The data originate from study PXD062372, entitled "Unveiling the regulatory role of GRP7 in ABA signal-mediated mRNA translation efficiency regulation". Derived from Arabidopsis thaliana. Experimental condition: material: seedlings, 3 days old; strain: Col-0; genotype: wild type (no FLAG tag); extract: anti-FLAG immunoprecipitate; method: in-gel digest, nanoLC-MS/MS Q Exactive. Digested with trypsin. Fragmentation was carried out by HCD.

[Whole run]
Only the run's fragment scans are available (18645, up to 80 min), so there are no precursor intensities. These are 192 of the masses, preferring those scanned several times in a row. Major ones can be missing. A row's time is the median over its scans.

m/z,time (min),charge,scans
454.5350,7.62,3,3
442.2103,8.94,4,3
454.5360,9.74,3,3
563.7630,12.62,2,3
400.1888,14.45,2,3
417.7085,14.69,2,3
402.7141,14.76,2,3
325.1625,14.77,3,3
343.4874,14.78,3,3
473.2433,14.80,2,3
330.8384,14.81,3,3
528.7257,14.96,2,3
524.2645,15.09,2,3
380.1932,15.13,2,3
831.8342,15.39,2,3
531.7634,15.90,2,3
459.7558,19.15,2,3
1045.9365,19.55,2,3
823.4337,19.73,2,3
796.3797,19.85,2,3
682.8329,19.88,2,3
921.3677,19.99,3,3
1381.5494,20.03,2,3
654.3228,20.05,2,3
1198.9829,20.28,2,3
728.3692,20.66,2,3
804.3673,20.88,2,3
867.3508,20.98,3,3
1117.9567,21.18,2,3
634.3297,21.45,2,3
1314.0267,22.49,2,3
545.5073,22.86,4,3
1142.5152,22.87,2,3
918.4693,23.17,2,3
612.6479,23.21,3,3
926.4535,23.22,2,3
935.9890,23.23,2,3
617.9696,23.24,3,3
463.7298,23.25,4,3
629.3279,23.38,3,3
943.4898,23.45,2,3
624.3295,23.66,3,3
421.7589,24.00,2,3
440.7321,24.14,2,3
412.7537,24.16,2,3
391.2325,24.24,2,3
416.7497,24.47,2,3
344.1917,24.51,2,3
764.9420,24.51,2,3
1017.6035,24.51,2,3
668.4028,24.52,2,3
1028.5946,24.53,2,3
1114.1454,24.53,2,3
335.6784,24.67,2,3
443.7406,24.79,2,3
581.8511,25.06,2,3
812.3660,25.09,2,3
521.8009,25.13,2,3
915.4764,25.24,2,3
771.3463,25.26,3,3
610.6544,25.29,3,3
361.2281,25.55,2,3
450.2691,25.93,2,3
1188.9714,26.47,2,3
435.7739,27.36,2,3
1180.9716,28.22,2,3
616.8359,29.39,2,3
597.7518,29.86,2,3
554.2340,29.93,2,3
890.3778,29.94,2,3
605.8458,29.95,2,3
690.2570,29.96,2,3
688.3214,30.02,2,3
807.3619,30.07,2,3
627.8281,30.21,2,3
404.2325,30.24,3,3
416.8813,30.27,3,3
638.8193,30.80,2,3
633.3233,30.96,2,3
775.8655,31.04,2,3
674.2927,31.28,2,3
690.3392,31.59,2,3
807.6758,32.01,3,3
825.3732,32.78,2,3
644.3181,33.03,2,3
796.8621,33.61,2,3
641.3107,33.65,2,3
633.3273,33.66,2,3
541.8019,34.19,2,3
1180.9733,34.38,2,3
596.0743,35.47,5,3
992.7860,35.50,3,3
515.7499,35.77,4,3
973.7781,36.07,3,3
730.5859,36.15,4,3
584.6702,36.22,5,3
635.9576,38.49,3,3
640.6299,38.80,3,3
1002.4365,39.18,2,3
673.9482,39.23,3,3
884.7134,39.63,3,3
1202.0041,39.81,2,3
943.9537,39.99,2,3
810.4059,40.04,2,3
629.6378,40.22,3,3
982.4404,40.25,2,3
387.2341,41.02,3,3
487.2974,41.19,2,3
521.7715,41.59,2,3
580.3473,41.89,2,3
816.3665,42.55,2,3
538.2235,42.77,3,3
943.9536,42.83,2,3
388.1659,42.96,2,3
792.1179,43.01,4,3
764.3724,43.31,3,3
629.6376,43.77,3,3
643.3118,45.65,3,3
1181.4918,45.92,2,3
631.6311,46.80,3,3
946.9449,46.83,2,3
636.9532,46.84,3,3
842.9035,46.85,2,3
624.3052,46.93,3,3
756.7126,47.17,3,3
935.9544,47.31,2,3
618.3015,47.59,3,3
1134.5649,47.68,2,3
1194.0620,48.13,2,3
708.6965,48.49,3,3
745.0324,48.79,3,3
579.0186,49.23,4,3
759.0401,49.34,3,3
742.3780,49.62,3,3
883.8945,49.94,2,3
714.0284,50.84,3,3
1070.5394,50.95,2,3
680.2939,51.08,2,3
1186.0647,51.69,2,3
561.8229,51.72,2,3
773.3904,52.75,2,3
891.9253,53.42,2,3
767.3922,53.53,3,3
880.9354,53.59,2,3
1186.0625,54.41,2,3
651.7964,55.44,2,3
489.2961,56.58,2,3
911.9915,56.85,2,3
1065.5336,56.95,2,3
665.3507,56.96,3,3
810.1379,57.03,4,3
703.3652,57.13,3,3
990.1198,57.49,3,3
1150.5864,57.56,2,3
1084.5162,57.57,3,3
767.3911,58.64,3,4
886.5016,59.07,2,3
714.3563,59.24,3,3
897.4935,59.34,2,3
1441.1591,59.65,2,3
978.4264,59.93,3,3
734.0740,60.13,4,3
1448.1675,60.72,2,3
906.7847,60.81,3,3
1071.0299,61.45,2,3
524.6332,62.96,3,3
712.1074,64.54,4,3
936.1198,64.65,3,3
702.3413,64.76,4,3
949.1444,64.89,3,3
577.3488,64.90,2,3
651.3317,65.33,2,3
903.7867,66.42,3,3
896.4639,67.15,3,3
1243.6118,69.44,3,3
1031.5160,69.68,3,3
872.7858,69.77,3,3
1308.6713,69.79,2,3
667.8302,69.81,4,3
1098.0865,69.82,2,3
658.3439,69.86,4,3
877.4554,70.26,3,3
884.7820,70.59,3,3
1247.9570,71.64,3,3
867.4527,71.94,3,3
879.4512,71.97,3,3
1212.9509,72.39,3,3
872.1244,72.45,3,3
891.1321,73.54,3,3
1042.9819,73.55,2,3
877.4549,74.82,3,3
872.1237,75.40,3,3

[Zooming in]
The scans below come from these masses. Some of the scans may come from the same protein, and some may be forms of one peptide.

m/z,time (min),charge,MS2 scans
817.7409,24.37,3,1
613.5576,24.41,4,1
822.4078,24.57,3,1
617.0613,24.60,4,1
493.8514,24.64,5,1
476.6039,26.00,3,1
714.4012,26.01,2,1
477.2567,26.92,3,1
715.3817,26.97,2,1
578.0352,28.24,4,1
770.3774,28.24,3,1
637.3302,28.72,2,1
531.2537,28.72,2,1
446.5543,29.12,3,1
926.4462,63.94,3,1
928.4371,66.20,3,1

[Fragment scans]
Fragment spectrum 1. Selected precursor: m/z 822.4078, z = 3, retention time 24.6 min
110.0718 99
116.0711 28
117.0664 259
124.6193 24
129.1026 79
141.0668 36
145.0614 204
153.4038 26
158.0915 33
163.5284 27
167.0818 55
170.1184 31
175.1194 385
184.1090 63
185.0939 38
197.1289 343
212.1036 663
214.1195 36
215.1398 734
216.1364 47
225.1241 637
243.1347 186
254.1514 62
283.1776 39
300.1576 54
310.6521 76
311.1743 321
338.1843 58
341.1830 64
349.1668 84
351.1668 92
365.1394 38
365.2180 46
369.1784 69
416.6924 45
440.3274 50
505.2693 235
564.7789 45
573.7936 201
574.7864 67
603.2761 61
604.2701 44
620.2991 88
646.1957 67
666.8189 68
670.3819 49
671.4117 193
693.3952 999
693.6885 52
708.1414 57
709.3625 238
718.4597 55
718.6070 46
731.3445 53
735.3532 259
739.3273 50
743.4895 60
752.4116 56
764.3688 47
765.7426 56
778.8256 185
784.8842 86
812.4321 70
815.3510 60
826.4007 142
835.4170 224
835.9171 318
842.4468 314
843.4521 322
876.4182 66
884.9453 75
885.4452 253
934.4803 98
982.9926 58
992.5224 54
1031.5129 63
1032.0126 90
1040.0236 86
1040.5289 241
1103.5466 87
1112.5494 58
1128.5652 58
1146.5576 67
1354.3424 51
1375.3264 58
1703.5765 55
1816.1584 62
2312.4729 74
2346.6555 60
Top hit: ELGSPNVVTVHADVSKPDDC[Carbamidomethyl]R[Methyl]R
Conf.: 85%
Alternatives: something else, 15%
Source protein: 11-beta-hydroxysteroid dehydrogenase 1A (HSD1, P0DKC5)
Annotation:
Imm-H 110.0718
y1-NH3 158.0915
y1 175.1194
a2 215.1398
b2-H2O 225.1241
b2 243.1347
b3 300.1576
y4 2+ 310.6521
int(PNV) 311.1743
int(TVH) 338.1843
int(KPD) 341.1830
b4-H2O 369.1784
y6 2+ 416.6924
y3 505.2693
y9-H2O 2+ 564.7789
y9 2+ 573.7936
y4-NH3 603.2761
y4 620.2991
y11 2+ 666.8189
y12 2+ 735.3532
y13 2+ 784.8842
y6-NH3 815.3510
y14-H2O 2+ 826.4007
y14 2+ 835.4170
y14 2+ 13C 835.9171
y15 2+ 884.9453
y16 2+ 934.4803
y17-NH3 2+ 982.9926
y18-NH3 2+ 1031.5129
y18-NH3 2+ 13C 1032.0126
y18 2+ 1040.0236
y20-NH3 2+ 1103.5466
y9-H2O 1128.5652
y9 1146.5576

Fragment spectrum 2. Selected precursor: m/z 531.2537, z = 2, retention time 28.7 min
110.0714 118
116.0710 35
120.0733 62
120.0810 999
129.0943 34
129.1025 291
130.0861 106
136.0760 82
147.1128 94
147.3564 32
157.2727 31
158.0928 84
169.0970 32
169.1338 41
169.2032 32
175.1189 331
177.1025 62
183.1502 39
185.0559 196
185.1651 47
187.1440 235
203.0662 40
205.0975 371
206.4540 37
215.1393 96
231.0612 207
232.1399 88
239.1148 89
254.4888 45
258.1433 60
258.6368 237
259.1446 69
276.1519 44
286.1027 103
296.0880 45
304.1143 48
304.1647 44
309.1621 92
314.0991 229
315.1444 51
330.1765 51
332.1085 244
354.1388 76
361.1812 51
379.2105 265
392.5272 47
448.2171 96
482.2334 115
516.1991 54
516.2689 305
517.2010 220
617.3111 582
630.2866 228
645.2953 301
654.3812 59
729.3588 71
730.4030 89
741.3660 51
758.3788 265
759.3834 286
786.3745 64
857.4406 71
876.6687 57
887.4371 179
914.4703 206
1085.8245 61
Top hit: DDTITHFGR
Conf.: 99%
Alternatives: none
Source protein: 11-beta-hydroxysteroid dehydrogenase 1A (HSD1, P0DKC5)
Annotation:
Imm-H 110.0714
Imm-F 120.0810
y1-NH3 158.0928
y1 175.1189
int(FG-CO) 177.1025
int(TI-CO) 187.1440
a2 203.0662
int(FG) 205.0975
int(TI) 215.1393
b2 231.0612
y2 232.1399
int(TH) 239.1148
y4 2+ 258.6368
a3 304.1143
y5 2+ 309.1621
b3-H2O 314.0991
b3 332.1085
y3 379.2105
y4 516.2689
y5 617.3111
y6 730.4030

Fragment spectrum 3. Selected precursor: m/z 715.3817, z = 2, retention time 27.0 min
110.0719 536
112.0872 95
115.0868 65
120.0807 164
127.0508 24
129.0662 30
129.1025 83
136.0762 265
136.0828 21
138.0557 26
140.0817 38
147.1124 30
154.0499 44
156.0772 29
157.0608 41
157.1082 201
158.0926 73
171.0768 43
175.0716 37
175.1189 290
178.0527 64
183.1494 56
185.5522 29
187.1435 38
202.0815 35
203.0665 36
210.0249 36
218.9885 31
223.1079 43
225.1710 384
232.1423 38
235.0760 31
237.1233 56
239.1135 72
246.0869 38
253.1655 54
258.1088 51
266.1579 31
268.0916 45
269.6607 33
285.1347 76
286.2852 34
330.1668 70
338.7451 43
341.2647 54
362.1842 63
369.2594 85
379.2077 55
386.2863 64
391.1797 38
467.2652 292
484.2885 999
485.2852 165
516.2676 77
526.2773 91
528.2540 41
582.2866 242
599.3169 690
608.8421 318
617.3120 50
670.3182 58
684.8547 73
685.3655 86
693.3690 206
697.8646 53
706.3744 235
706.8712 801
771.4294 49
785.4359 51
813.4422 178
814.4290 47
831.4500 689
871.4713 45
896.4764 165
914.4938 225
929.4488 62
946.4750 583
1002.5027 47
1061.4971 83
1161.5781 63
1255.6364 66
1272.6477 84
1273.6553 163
Against scan 2, this peptide measures about 368.26 Da heavier. Shared peaks include that scan's y1, y2, y3, y4 and y5. Moved by the same mass: scan 2's b2 to 599.3169 (b5 here).
Top hit: RIVDDTITHFGR
Conf.: 99%
Alternatives: none
Source protein: 11-beta-hydroxysteroid dehydrogenase 1A (HSD1, P0DKC5)
Annotation:
Imm-H 110.0719
Imm-R-NH3 112.0872
Imm-F 120.0807
y1-H2O 157.1082
y1-NH3 158.0926
y1 175.1189
y2 232.1423
int(TH) 239.1135
b2-NH3 253.1655
int(HF) 285.1347
int(DTI) 330.1668
a3 341.2647
y3-NH3 362.1842
b3 369.2594
y3 379.2077
b4-NH3 467.2652
b4 484.2885
y4 516.2676
b9 2+ 526.2773
b5-NH3 582.2866
b5 599.3169
y5 617.3120
precursor-H2O 2+ 706.3744
precursor-NH3 2+ 706.8712
b7 813.4422
y7-NH3 814.4290
y7 831.4500
b8-H2O 896.4764
b8 914.4938
y8-NH3 929.4488
y8 946.4750
y9 1061.4971
b11 1255.6364
y11 1273.6553

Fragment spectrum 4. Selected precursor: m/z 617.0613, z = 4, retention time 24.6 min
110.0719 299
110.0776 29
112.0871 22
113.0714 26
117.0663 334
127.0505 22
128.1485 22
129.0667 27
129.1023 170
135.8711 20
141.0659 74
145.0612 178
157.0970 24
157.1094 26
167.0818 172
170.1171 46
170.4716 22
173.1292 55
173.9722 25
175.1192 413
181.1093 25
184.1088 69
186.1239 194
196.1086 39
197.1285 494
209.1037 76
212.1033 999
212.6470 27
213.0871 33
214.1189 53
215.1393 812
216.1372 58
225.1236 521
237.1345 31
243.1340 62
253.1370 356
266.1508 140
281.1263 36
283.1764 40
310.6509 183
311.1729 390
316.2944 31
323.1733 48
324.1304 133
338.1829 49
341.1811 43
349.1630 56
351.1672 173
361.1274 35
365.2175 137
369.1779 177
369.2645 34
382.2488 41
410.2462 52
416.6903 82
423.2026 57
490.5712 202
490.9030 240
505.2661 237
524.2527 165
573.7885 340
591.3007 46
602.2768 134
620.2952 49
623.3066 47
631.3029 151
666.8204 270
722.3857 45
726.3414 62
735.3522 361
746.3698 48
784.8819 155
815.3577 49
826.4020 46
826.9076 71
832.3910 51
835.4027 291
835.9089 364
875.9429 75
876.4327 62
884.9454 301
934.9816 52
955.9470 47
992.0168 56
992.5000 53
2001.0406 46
The same neutral mass as scan 1, at another charge and at about the same time. Shared peaks include that scan's y4 2+, y6 2+, y9 2+, y11 2+, y12 2+, y13 2+, y14 2+ and y15 2+.
Top hit: ELGSPNVVTVHADVSKPDDC[Carbamidomethyl]R[Methyl]R
Conf.: 90%
Alternatives: none
Source protein: 11-beta-hydroxysteroid dehydrogenase 1A (HSD1, P0DKC5)
Annotation:
Imm-H 110.0719
Imm-R-NH3 112.0871
int(GS-CO) 117.0663
int(GS-H2O) 127.0505
int(GS) 145.0612
y1-H2O 157.1094
y1 175.1192
int(HA-CO) 181.1093
int(PN-CO) 184.1088
int(NV-CO) 186.1239
int(HA) 209.1037
int(PN) 212.1033
int(PD) 213.0871
int(NV) 214.1189
a2 215.1393
b2-H2O 225.1236
int(VH) 237.1345
b2 243.1340
y3 2+ 253.1370
y4 2+ 310.6509
int(PNV) 311.1729
int(HAD) 324.1304
int(TVH) 338.1829
int(KPD) 341.1811
b4-H2O 369.1779
y6 2+ 416.6903
int(VHAD) 423.2026
y12 3+ 490.5712
y12 3+ 13C 490.9030
y3 505.2661
y8 2+ 524.2527
y9 2+ 573.7885
y4-H2O 602.2768
y4 620.2952
y10 2+ 631.3029
y11 2+ 666.8204
y12-H2O 2+ 726.3414
y12 2+ 735.3522
y13 2+ 784.8819
y14-H2O 2+ 826.4020
y14-H2O 2+ 13C 826.9076
y14 2+ 835.4027
y14 2+ 13C 835.9089
y15-H2O 2+ 875.9429
y15-NH3 2+ 876.4327
y15 2+ 884.9454

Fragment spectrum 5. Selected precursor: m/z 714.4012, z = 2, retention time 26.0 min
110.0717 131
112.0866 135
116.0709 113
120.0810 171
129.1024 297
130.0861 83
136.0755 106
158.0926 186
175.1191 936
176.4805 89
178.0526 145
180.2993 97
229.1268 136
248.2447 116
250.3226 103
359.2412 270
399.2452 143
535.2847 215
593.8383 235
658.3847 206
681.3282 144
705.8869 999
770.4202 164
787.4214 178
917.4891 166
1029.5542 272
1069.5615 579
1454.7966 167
Top hit: KNRLEEVAEIAR
Conf.: 90%
Alternatives: none
Source protein: 11-beta-hydroxysteroid dehydrogenase 1A (HSD1, P0DKC5)
Annotation:
Imm-R-NH3 112.0866
y1-NH3 158.0926
y1 175.1191
y2-NH3 229.1268
y3 359.2412
b3 399.2452
b9 2+ 535.2847
y6 658.3847
precursor-NH3 2+ 705.8869
b6 770.4202
y7 787.4214
y9 1029.5542
b9 1069.5615

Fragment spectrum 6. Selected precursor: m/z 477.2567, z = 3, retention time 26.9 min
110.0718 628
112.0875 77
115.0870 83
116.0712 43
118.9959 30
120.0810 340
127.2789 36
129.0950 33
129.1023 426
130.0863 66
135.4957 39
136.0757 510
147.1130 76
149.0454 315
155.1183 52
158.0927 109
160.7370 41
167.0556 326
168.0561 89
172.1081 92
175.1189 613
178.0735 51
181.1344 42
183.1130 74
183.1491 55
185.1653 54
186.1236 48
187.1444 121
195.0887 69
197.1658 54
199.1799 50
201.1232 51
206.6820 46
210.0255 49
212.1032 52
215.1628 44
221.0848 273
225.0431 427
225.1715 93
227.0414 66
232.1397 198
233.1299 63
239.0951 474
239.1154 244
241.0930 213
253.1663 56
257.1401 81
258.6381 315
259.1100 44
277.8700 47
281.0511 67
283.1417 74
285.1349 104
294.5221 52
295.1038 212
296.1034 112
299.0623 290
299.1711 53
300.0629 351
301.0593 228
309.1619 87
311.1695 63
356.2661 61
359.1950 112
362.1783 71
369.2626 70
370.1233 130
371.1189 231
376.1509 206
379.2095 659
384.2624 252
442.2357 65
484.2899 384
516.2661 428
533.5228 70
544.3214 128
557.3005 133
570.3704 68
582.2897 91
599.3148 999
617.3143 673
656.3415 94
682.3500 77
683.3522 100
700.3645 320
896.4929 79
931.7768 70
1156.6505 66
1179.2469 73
The same neutral mass as scan 3, in a different charge state and at about the same time. The peaks in common include that scan's b3, b4, b5, y1, y2, y3, y4 and y5.
Top hit: RIVDDTITHFGR
Conf.: 99%
Alternatives: none
Source protein: 11-beta-hydroxysteroid dehydrogenase 1A (HSD1, P0DKC5)
Annotation:
Imm-H 110.0718
Imm-R-NH3 112.0875
Imm-F 120.0810
y1-NH3 158.0927
y1 175.1189
y2 232.1397
int(TH) 239.1154
b2-NH3 253.1663
int(HF-CO) 257.1401
y4 2+ 258.6381
int(HF) 285.1349
y5 2+ 309.1619
y3-NH3 362.1783
b3 369.2626
y3 379.2095
b4 484.2899
y4 516.2661
b5-NH3 582.2897
b5 599.3148
y5 617.3143
b6-H2O 682.3500
b6 700.3645
b8-H2O 896.4929

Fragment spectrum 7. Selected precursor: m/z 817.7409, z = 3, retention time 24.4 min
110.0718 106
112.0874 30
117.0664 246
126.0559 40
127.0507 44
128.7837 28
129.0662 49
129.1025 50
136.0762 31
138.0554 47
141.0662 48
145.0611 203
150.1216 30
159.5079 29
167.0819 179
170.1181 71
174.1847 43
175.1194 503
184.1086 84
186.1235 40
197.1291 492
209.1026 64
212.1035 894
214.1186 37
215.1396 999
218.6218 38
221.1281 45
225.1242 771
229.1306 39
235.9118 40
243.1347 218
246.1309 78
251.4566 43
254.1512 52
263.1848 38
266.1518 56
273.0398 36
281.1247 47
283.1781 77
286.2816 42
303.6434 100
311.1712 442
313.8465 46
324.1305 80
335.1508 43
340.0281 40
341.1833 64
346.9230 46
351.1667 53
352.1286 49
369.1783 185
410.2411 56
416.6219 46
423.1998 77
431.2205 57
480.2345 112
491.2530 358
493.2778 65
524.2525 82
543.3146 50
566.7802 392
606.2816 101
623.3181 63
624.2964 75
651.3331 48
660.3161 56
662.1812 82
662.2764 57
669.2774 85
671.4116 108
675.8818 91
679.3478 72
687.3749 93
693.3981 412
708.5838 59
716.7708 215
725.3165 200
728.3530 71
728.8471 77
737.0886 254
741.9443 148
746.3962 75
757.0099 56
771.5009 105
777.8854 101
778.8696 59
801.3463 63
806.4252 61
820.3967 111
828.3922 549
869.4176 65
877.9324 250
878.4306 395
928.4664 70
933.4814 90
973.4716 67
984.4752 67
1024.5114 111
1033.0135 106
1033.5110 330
Relative to scan 1, this peptide measures about 14.00 Da lighter. Shared peaks include that scan's b2 and y1. Shifted by that mass, divided by the ion's charge: scan 1's y4 2+ to 303.6434, y9 2+ to 566.7802, y12 2+ to 728.3530, y13 2+ to 777.8854, y15 2+ to 877.9324.
Top hit: ELGSPNVVTVHADVSKPDDC[Carbamidomethyl]RR
Conf.: 99%
Alternatives: none
Source protein: 11-beta-hydroxysteroid dehydrogenase 1A (HSD1, P0DKC5)
Annotation:
Imm-H 110.0718
Imm-R-NH3 112.0874
y1 175.1194
a2 215.1396
b2-H2O 225.1242
b2 243.1347
y3 2+ 246.1309
y4 2+ 303.6434
int(PNV) 311.1712
int(HAD) 324.1305
int(KPD) 341.1833
b4-H2O 369.1783
int(PNVV) 410.2411
int(VHAD) 423.1998
y3 491.2530
y9 2+ 566.7802
y4 606.2816
y10 2+ 624.2964
b13-H2O 2+ 651.3331
b7-H2O 679.3478
y12 2+ 728.3530
y13 2+ 777.8854
y6-NH3 801.3463
y14 2+ 828.3922
y15-NH3 2+ 869.4176
y15 2+ 877.9324
y15 2+ 13C 878.4306
y17 2+ 984.4752
y18-NH3 2+ 1024.5114
y18 2+ 1033.0135

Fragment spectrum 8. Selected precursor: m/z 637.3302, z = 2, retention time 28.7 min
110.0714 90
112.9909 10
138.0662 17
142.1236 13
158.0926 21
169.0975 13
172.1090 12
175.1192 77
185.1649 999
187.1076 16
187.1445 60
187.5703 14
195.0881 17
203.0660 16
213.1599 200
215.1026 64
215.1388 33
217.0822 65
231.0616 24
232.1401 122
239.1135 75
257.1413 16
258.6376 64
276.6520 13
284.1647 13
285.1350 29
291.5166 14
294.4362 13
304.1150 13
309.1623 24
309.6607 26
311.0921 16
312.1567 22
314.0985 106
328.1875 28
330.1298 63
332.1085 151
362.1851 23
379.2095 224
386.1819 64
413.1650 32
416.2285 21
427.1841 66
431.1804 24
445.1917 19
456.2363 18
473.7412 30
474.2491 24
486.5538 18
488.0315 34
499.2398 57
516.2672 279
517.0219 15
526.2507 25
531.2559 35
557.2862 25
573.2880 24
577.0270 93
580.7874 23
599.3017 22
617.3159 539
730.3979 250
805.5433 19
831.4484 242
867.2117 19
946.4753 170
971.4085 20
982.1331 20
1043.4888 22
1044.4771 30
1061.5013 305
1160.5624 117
Compared with scan 6, the neutral mass is about 156.10 Da lighter. Shared peaks include scan 6's y1, y2, y3, y4, y5 and y5 2+. Shifted by that mass: scan 6's b3 to 213.1599 (b2 here), b4 to 328.1875 (b3 here).
Top hit: IVDDTITHFGR
Conf.: 99%
Alternatives: none
Source protein: 11-beta-hydroxysteroid dehydrogenase 1A (HSD1, P0DKC5)
Annotation:
Imm-H 110.0714
y1-NH3 158.0926
y1 175.1192
a2 185.1649
int(VD-CO) 187.1076
int(TI-CO) 187.1445
int(DD-CO) 203.0660
b2 213.1599
int(VD) 215.1026
int(TI) 215.1388
int(DT) 217.0822
int(DD) 231.0616
y2 232.1401
int(TH) 239.1135
int(HF-CO) 257.1413
int(HF) 285.1350
y5 2+ 309.1623
int(DDT-H2O) 314.0985
b3 328.1875
int(VDD) 330.1298
int(DDT) 332.1085
y3-NH3 362.1851
y3 379.2095
int(THF) 386.1819
y7 2+ 416.2285
int(VDDT) 431.1804
int(DDTI) 445.1917
y8 2+ 473.7412
y4-NH3 499.2398
y4 516.2672
b5-H2O 526.2507
y9 2+ 531.2559
y10 2+ 580.7874
y5-H2O 599.3017
y5 617.3159
y6 730.3979
y7 831.4484
y8 946.4753
y9-H2O 1043.4888
y9-NH3 1044.4771
y9 1061.5013
y10 1160.5624

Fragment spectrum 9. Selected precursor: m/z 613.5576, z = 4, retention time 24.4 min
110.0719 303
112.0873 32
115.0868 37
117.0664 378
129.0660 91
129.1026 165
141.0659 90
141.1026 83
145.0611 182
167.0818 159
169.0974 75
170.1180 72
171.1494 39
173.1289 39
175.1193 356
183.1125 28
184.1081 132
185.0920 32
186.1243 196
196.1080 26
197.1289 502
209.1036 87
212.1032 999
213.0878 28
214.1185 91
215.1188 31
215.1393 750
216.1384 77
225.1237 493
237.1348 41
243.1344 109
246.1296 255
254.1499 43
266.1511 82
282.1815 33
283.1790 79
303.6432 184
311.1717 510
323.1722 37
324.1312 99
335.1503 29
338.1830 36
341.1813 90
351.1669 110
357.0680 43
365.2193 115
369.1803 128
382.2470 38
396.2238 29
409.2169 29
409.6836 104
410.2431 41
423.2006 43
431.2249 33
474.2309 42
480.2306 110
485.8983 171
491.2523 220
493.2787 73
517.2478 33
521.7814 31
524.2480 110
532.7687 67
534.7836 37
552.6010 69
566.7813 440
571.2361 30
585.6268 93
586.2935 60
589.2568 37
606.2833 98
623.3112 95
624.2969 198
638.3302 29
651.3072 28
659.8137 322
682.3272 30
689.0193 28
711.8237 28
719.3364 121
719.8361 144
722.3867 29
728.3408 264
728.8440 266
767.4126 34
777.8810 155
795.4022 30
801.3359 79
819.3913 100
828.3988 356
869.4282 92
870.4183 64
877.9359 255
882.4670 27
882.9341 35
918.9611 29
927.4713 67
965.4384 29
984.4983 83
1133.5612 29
The same neutral mass as scan 7, in a different charge state and at about the same time. The peaks in common include that scan's y4, y4 2+, y9 2+, y10 2+, y12 2+, y13 2+, y14 2+ and y15 2+.
Top hit: ELGSPNVVTVHADVSKPDDC[Carbamidomethyl]RR
Conf.: 99%
Alternatives: none
Source protein: 11-beta-hydroxysteroid dehydrogenase 1A (HSD1, P0DKC5)
Annotation:
Imm-H 110.0719
Imm-R-NH3 112.0873
int(GS-CO) 117.0664
int(GS) 145.0611
int(SP-H2O) 167.0818
y1 175.1193
int(PN-CO) 184.1081
int(SP) 185.0920
int(NV-CO) 186.1243
int(HA) 209.1036
int(PN) 212.1032
int(PD) 213.0878
int(NV) 214.1185
a2 215.1393
b2-H2O 225.1237
int(VH) 237.1348
b2 243.1344
y3 2+ 246.1296
y4 2+ 303.6432
int(PNV) 311.1717
int(HAD) 324.1312
int(TVH) 338.1830
int(KPD) 341.1813
b4-H2O 369.1803
y6 2+ 409.6836
int(PNVV) 410.2431
int(VHAD) 423.2006
y3-NH3 474.2309
y12 3+ 485.8983
y3 491.2523
y8 2+ 517.2478
y14 3+ 552.6010
y9 2+ 566.7813
y15 3+ 585.6268
y4-NH3 589.2568
y4 606.2833
y10 2+ 624.2969
y11-NH3 2+ 651.3072
y11 2+ 659.8137
y18 3+ 689.0193
y12-H2O 2+ 719.3364
y12-NH3 2+ 719.8361
y12 2+ 728.3408
y12 2+ 13C 728.8440
y13 2+ 777.8810
y6-NH3 801.3359
y14-H2O 2+ 819.3913
y14 2+ 828.3988
y15-NH3 2+ 869.4282
y15 2+ 877.9359
y16-NH3 2+ 918.9611
y16 2+ 927.4713
y17 2+ 984.4983

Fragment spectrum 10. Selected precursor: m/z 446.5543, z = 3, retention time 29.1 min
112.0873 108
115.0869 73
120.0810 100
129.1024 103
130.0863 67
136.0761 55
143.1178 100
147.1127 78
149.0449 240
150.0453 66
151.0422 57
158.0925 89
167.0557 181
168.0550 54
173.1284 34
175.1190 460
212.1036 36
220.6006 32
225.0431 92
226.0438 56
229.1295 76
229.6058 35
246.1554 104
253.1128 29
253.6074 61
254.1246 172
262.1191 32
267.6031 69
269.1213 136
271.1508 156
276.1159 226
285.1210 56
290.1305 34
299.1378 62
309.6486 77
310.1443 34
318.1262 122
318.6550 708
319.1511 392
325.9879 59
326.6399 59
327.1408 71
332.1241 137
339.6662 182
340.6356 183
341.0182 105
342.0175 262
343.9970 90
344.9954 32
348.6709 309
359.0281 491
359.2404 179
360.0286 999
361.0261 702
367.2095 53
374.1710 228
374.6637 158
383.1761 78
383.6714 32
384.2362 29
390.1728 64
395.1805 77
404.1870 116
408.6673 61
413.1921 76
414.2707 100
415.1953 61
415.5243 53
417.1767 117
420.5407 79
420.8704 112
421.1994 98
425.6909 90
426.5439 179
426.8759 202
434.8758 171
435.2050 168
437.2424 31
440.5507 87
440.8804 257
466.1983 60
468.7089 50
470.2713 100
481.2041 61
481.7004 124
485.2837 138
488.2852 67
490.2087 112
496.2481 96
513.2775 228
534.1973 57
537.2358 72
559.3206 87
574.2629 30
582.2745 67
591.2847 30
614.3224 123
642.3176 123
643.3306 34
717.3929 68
Compared with scan 5, this peptide measures about 90.15 Da lighter. The peaks in common include scan 5's y1 and y3. Shifted by that mass, divided by the ion's charge: that scan's b9 2+ to 490.2087 (b8 2+ here).
Top hit: NRLEEVAEIAR and a calcium ion in place of two protons (+37.947 Da), position not fixed by the fragments
Conf.: 90%
Alternatives: none
Source protein: 11-beta-hydroxysteroid dehydrogenase 1A (HSD1, P0DKC5)
Annotation:
Imm-R-NH3 112.0873
y1-NH3 158.0925
y1 175.1190
y2-NH3 229.1295
y2 246.1554
b2-NH3 254.1246
b2 271.1508
b5-NH3 2+ 332.1241
b5 2+ 340.6356
y3 359.2404
b3-NH3 367.2095
b3 384.2362
b6 2+ 390.1728
y7-H2O 2+ 404.1870
y7 2+ 413.1921
b7-NH3 2+ 417.1767
b7 2+ 425.6909
precursor-H2O 3+ 440.5507
precursor-NH3 3+ 440.8804
y8-H2O 2+ 468.7089
y4-H2O 470.2713
b8-H2O 2+ 481.2041
b8-NH3 2+ 481.7004
a4 485.2837
y4 488.2852
b8 2+ 490.2087
b4-NH3 496.2481
b4 513.2775
y5 559.3206
b10 2+ 582.2745

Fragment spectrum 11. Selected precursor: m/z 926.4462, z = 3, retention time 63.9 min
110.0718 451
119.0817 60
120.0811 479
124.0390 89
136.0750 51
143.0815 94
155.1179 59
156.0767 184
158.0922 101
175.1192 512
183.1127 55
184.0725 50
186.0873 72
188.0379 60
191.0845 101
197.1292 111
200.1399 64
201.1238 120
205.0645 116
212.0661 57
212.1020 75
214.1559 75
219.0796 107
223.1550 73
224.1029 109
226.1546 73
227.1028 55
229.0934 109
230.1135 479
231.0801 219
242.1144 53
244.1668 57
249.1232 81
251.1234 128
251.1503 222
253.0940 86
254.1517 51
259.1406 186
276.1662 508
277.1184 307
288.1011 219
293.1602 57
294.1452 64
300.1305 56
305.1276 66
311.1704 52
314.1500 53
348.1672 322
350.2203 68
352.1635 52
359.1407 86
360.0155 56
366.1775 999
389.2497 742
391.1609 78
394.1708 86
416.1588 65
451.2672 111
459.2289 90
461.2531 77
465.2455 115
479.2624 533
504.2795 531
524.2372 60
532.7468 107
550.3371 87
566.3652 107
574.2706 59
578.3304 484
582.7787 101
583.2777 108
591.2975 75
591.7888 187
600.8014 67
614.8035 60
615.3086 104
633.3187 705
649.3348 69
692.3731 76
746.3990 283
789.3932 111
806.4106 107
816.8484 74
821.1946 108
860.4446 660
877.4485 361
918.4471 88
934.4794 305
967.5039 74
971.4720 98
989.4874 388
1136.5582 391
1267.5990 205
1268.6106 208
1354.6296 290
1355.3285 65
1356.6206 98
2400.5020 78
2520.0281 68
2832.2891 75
Top hit: LDHLVNNAGM[Oxidation]TQISMFENIEDITR
Conf.: 99%
Alternatives: none
Source protein: 11-beta-hydroxysteroid dehydrogenase 1A (HSD1, P0DKC5)
Annotation:
Imm-H 110.0718
Imm-F 120.0811
y1-NH3 158.0922
y1 175.1192
int(NA) 186.0873
int(SM-CO) 191.0845
a2 201.1238
int(GM[Oxidation]) 205.0645
int(TQ-H2O) 212.1020
int(SM) 219.0796
int(HL-CO) 223.1550
int(NN) 229.0934
int(TQ) 230.1135
int(FE-CO) 249.1232
int(HL) 251.1503
int(DH) 253.0940
y2-NH3 259.1406
y2 276.1662
int(FE) 277.1184
int(NNA) 300.1305
b3-H2O 348.1672
int(HLV) 350.2203
b3 366.1775
y3 389.2497
int(FEN) 391.1609
a4 451.2672
b9-NH3 2+ 459.2289
b4-H2O 461.2531
int(DHLV) 465.2455
b4 479.2624
y4 504.2795
b10-NH3 2+ 532.7468
a5 550.3371
b5 578.3304
b11-H2O 2+ 582.7787
b11-NH3 2+ 583.2777
b11 2+ 591.7888
y5-H2O 615.3086
y5 633.3187
b6 692.3731
y6 746.3990
b7-NH3 789.3932
b7 806.4106
y7 860.4446
b8 877.4485
b9 934.4794
y8-H2O 971.4720
y8 989.4874
y9 1136.5582
y10 1267.5990
y10 13C 1268.6106
y11 1354.6296

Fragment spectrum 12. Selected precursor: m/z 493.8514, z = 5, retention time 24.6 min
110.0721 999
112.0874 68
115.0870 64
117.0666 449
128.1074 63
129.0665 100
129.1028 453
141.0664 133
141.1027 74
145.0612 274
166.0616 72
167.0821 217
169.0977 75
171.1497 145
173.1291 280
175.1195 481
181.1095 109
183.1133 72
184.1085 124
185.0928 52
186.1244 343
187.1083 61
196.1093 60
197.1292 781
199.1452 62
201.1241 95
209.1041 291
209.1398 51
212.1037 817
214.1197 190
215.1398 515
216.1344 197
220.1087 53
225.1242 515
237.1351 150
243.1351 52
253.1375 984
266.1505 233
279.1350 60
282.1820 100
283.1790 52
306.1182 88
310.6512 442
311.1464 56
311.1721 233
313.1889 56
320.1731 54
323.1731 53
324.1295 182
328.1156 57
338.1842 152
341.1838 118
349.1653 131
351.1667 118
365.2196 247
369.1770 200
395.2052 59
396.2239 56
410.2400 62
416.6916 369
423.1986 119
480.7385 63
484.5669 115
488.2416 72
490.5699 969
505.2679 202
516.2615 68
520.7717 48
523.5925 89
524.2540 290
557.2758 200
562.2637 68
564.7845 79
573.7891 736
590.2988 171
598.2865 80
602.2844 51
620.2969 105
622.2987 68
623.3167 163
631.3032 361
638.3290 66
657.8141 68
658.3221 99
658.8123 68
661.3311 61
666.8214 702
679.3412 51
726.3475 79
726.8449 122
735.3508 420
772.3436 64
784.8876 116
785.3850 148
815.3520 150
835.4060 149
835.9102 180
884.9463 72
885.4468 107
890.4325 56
Same neutral mass as scan 4, at another charge and at about the same time. Shared peaks include that scan's y9 2+, y10 2+, y11 2+, y12 2+, y12 3+, y13 2+, y14 2+ and y15 2+.
Top hit: ELGSPNVVTVHADVSKPDDC[Carbamidomethyl]R[Methyl]R
Conf.: 90%
Alternatives: none
Source protein: 11-beta-hydroxysteroid dehydrogenase 1A (HSD1, P0DKC5)
Annotation:
Imm-H 110.0721
Imm-R-NH3 112.0874
int(GS-CO) 117.0666
int(GS) 145.0612
int(SP-H2O) 167.0821
int(VS-H2O) 169.0977
int(VV-CO) 171.1497
int(VT-CO) 173.1291
y1 175.1195
int(HA-CO) 181.1095
int(VT-H2O) 183.1133
int(PN-CO) 184.1085
int(SP) 185.0928
int(NV-CO) 186.1244
int(VS) 187.1083
int(VV) 199.1452
int(VT) 201.1241
int(HA) 209.1041
int(VH-CO) 209.1398
int(PN) 212.1037
int(NV) 214.1197
a2 215.1398
int(SK) 216.1344
b2-H2O 225.1242
int(VH) 237.1351
b2 243.1351
y3 2+ 253.1375
y4 2+ 310.6512
int(PNV) 311.1721
int(NVV) 313.1889
int(TVH-H2O) 320.1731
int(HAD) 324.1295
int(PDD) 328.1156
int(TVH) 338.1842
int(KPD) 341.1838
b4-H2O 369.1770
int(PNVV) 410.2400
y6 2+ 416.6916
int(VHAD) 423.1986
y7 2+ 480.7385
y3-NH3 488.2416
y12 3+ 490.5699
y3 505.2679
y13 3+ 523.5925
y8 2+ 524.2540
y14 3+ 557.2758
y9-H2O 2+ 564.7845
y9 2+ 573.7891
y15 3+ 590.2988
b6 598.2865
y4-H2O 602.2844
y4 620.2969
y10-H2O 2+ 622.2987
y16 3+ 623.3167
y10 2+ 631.3032
y11-H2O 2+ 657.8141
y11-H2O 2+ 13C 658.3221
y17 3+ 661.3311
y11 2+ 666.8214
b7-H2O 679.3412
y12-H2O 2+ 726.3475
y12-NH3 2+ 726.8449
y12 2+ 735.3508
y13 2+ 784.8876
y13 2+ 13C 785.3850
y6-NH3 815.3520
y14 2+ 835.4060
y14 2+ 13C 835.9102
y15 2+ 884.9463
y15 2+ 13C 885.4468

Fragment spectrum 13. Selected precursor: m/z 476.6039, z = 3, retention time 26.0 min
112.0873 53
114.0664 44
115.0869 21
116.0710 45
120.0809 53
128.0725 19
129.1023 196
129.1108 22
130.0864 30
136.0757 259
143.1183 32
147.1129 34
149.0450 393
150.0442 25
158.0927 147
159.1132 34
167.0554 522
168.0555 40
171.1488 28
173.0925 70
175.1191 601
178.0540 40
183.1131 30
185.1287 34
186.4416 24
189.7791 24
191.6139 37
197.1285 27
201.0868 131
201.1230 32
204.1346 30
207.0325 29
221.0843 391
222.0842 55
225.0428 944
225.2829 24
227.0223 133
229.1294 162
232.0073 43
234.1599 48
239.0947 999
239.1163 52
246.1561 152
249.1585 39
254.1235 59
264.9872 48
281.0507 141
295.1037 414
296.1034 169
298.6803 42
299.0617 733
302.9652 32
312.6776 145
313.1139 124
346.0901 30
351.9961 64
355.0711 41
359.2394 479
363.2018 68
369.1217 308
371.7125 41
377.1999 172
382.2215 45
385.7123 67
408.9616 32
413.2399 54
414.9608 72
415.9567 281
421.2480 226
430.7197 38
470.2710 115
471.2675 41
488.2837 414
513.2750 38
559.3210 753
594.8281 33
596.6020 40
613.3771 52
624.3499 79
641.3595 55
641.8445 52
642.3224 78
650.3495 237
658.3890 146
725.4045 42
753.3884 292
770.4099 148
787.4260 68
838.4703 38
Same neutral mass as scan 5, in a different charge state and at about the same time. Recurring here: scan 5's b6, y1, y3, y6 and y7.
Top hit: KNRLEEVAEIAR
Conf.: 99%
Alternatives: none
Source protein: 11-beta-hydroxysteroid dehydrogenase 1A (HSD1, P0DKC5)
Annotation:
Imm-R-NH3 112.0873
y1-NH3 158.0927
y1 175.1191
b3-NH3 2+ 191.6139
y2-NH3 229.1294
y2 246.1561
b5-NH3 2+ 312.6776
y3 359.2394
b6-NH3 2+ 377.1999
b3-NH3 382.2215
b6 2+ 385.7123
int(VAEI) 413.2399
y4-H2O 470.2710
y4 488.2837
int(NRLE) 513.2750
y5 559.3210
b5-NH3 624.3499
y6-NH3 641.3595
y11-NH3 2+ 641.8445
y11 2+ 650.3495
y6 658.3890
b6-NH3 753.3884
b6 770.4099
y7 787.4260

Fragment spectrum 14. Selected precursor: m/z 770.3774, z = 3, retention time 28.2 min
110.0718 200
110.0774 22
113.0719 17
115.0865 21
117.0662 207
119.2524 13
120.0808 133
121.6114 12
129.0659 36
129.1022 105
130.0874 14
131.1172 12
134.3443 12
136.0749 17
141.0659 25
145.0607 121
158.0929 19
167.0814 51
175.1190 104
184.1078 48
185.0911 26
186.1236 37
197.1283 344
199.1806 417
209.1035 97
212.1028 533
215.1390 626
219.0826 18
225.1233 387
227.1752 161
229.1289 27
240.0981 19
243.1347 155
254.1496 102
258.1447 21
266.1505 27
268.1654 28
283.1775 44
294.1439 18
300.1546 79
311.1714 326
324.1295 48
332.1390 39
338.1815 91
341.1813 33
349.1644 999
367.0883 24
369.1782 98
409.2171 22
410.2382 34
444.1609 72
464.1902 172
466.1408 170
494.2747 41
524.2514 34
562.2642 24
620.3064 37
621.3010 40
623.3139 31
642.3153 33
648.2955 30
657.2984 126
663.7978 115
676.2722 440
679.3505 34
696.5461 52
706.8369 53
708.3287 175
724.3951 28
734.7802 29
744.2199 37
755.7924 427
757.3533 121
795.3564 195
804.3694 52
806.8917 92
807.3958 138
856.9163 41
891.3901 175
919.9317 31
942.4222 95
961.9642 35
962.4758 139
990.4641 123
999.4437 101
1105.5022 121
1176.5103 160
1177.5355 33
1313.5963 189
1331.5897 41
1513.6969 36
Compared with scan 7, the neutral mass is about 142.09 Da lighter. Shared peaks include scan 7's b2 and y1. Moved by the same mass, divided by the ion's charge: that scan's y3 to 349.1644 (y2 here), y4 to 464.1902 (y3 here), y12 2+ to 657.2984 (y11 2+ here), y13 2+ to 706.8369 (y12 2+ here), y14 2+ to 757.3533 (y13 2+ here).
Top hit: ELGSPNVVTVHADVSKPDDC[Propionamide]R
Conf.: 90%
Alternatives: none
Source protein: 11-beta-hydroxysteroid dehydrogenase 1A (HSD1, P0DKC5)
Annotation:
Imm-H 110.0718
int(GS-CO) 117.0662
int(GS) 145.0607
y1-NH3 158.0929
int(SP-H2O) 167.0814
y1 175.1190
int(PN-CO) 184.1078
int(SP) 185.0911
int(HA) 209.1035
int(PN) 212.1028
a2 215.1390
b2-H2O 225.1233
b2 243.1347
int(LGS) 258.1447
b3 300.1546
int(PNV) 311.1714
int(HAD) 324.1295
y2-NH3 332.1390
int(TVH) 338.1815
int(KPD) 341.1813
y2 349.1644
b4-H2O 369.1782
int(TVHA) 409.2171
int(PNVV) 410.2382
y3 464.1902
y11-H2O 2+ 648.2955
y11 2+ 657.2984
y5 676.2722
b7-H2O 679.3505
y12 2+ 706.8369
y13 2+ 757.3533
y6 804.3694
y14 2+ 806.8917
y14 2+ 13C 807.3958
y7 891.3901
y17 2+ 961.9642
y8 990.4641
y9 1105.5022
y10 1176.5103
y11 1313.5963
y13 1513.6969

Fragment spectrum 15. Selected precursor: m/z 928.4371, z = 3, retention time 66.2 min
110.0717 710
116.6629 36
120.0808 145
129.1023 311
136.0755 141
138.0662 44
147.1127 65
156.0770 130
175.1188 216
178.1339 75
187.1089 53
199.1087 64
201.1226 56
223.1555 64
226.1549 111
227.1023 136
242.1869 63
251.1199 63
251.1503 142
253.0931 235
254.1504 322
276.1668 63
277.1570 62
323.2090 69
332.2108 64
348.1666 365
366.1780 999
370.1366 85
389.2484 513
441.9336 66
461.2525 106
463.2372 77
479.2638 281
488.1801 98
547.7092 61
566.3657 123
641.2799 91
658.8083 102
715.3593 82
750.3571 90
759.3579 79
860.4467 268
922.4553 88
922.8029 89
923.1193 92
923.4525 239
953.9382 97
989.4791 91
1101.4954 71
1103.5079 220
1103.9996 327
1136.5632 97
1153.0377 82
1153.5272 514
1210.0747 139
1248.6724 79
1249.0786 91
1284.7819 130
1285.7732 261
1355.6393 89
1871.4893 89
Top hit: none found

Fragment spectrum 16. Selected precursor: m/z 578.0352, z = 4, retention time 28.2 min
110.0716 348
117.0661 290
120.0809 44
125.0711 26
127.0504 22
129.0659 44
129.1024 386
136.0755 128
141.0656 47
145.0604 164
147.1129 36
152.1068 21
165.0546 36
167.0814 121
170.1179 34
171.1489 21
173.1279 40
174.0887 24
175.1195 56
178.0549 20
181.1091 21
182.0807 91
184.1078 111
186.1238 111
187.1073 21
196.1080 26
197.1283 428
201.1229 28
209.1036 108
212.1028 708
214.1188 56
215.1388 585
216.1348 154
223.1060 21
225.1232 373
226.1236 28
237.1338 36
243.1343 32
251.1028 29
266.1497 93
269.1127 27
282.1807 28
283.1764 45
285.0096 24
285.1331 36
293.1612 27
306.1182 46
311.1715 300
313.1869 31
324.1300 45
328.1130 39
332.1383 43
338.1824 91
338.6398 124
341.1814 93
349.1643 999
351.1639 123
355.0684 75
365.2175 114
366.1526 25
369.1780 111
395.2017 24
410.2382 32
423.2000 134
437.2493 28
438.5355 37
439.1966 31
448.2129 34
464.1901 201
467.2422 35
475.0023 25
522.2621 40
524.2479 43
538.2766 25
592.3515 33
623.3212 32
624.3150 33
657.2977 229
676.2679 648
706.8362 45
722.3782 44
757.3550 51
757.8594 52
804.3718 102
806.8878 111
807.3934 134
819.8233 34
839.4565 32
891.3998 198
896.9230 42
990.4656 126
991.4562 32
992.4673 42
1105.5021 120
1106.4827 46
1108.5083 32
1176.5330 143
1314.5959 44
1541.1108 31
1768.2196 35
The same neutral mass as scan 14, in a different charge state and at about the same time. The peaks in common include scan 14's y7, y8, y9, y10, y11 2+, y12 2+, y13 2+ and y14 2+.
Top hit: ELGSPNVVTVHADVSKPDDC[Propionamide]R
Conf.: 90%
Alternatives: none
Source protein: 11-beta-hydroxysteroid dehydrogenase 1A (HSD1, P0DKC5)
Annotation:
Imm-H 110.0716
int(GS-CO) 117.0661
int(GS-H2O) 127.0504
int(GS) 145.0604
int(VT-CO) 173.1279
y1 175.1195
int(HA-CO) 181.1091
int(PN-CO) 184.1078
int(NV-CO) 186.1238
int(VS) 187.1073
int(VT) 201.1229
int(HA) 209.1036
int(PN) 212.1028
int(NV) 214.1188
a2 215.1388
int(SK) 216.1348
b2-H2O 225.1232
int(VH) 237.1338
b2 243.1343
int(PNV) 311.1715
int(NVV) 313.1869
int(HAD) 324.1300
int(PDD) 328.1130
y2-NH3 332.1383
int(TVH) 338.1824
y5 2+ 338.6398
int(KPD) 341.1814
y2 349.1643
b4-H2O 369.1780
int(PNVV) 410.2382
int(VHAD) 423.2000
int(VTVH) 437.2493
y11 3+ 438.5355
y3 464.1901
y11 2+ 657.2977
y5 676.2679
y12 2+ 706.8362
y13 2+ 757.3550
y13 2+ 13C 757.8594
y6 804.3718
y14 2+ 806.8878
y14 2+ 13C 807.3934
y7 891.3998
y8 990.4656
y9 1105.5021
y10 1176.5330

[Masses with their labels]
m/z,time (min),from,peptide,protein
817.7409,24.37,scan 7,ELGSPNVVTVHADVSKPDDC[Carbamidomethyl]RR,HSD1
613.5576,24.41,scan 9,ELGSPNVVTVHADVSKPDDC[Carbamidomethyl]RR,HSD1
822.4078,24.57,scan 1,ELGSPNVVTVHADVSKPDDC[Carbamidomethyl]R[Methyl]R,HSD1
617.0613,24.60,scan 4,ELGSPNVVTVHADVSKPDDC[Carbamidomethyl]R[Methyl]R,HSD1
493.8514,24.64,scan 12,ELGSPNVVTVHADVSKPDDC[Carbamidomethyl]R[Methyl]R,HSD1
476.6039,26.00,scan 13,KNRLEEVAEIAR,HSD1
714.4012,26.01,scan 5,KNRLEEVAEIAR,HSD1
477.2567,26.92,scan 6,RIVDDTITHFGR,HSD1
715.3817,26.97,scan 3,RIVDDTITHFGR,HSD1
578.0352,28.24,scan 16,ELGSPNVVTVHADVSKPDDC[Propionamide]R,HSD1
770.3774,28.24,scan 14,ELGSPNVVTVHADVSKPDDC[Propionamide]R,HSD1
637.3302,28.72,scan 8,IVDDTITHFGR,HSD1
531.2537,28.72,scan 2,DDTITHFGR,HSD1
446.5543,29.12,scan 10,"NRLEEVAEIAR, carrying a calcium ion in place of two protons (+37.947 Da) at an undetermined site",HSD1
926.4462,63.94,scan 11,LDHLVNNAGM[Oxidation]TQISMFENIEDITR,HSD1
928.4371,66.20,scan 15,not assigned,-

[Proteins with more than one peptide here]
- Scans 1, 2, 3, 4, 5, 6, 7, 8, 9, 10, 11, 12, 13, 14 and 16: 8 peptides of 11-beta-hydroxysteroid dehydrogenase 1A (HSD1, P0DKC5). These scans cover residues 81-149 of its 349 residues.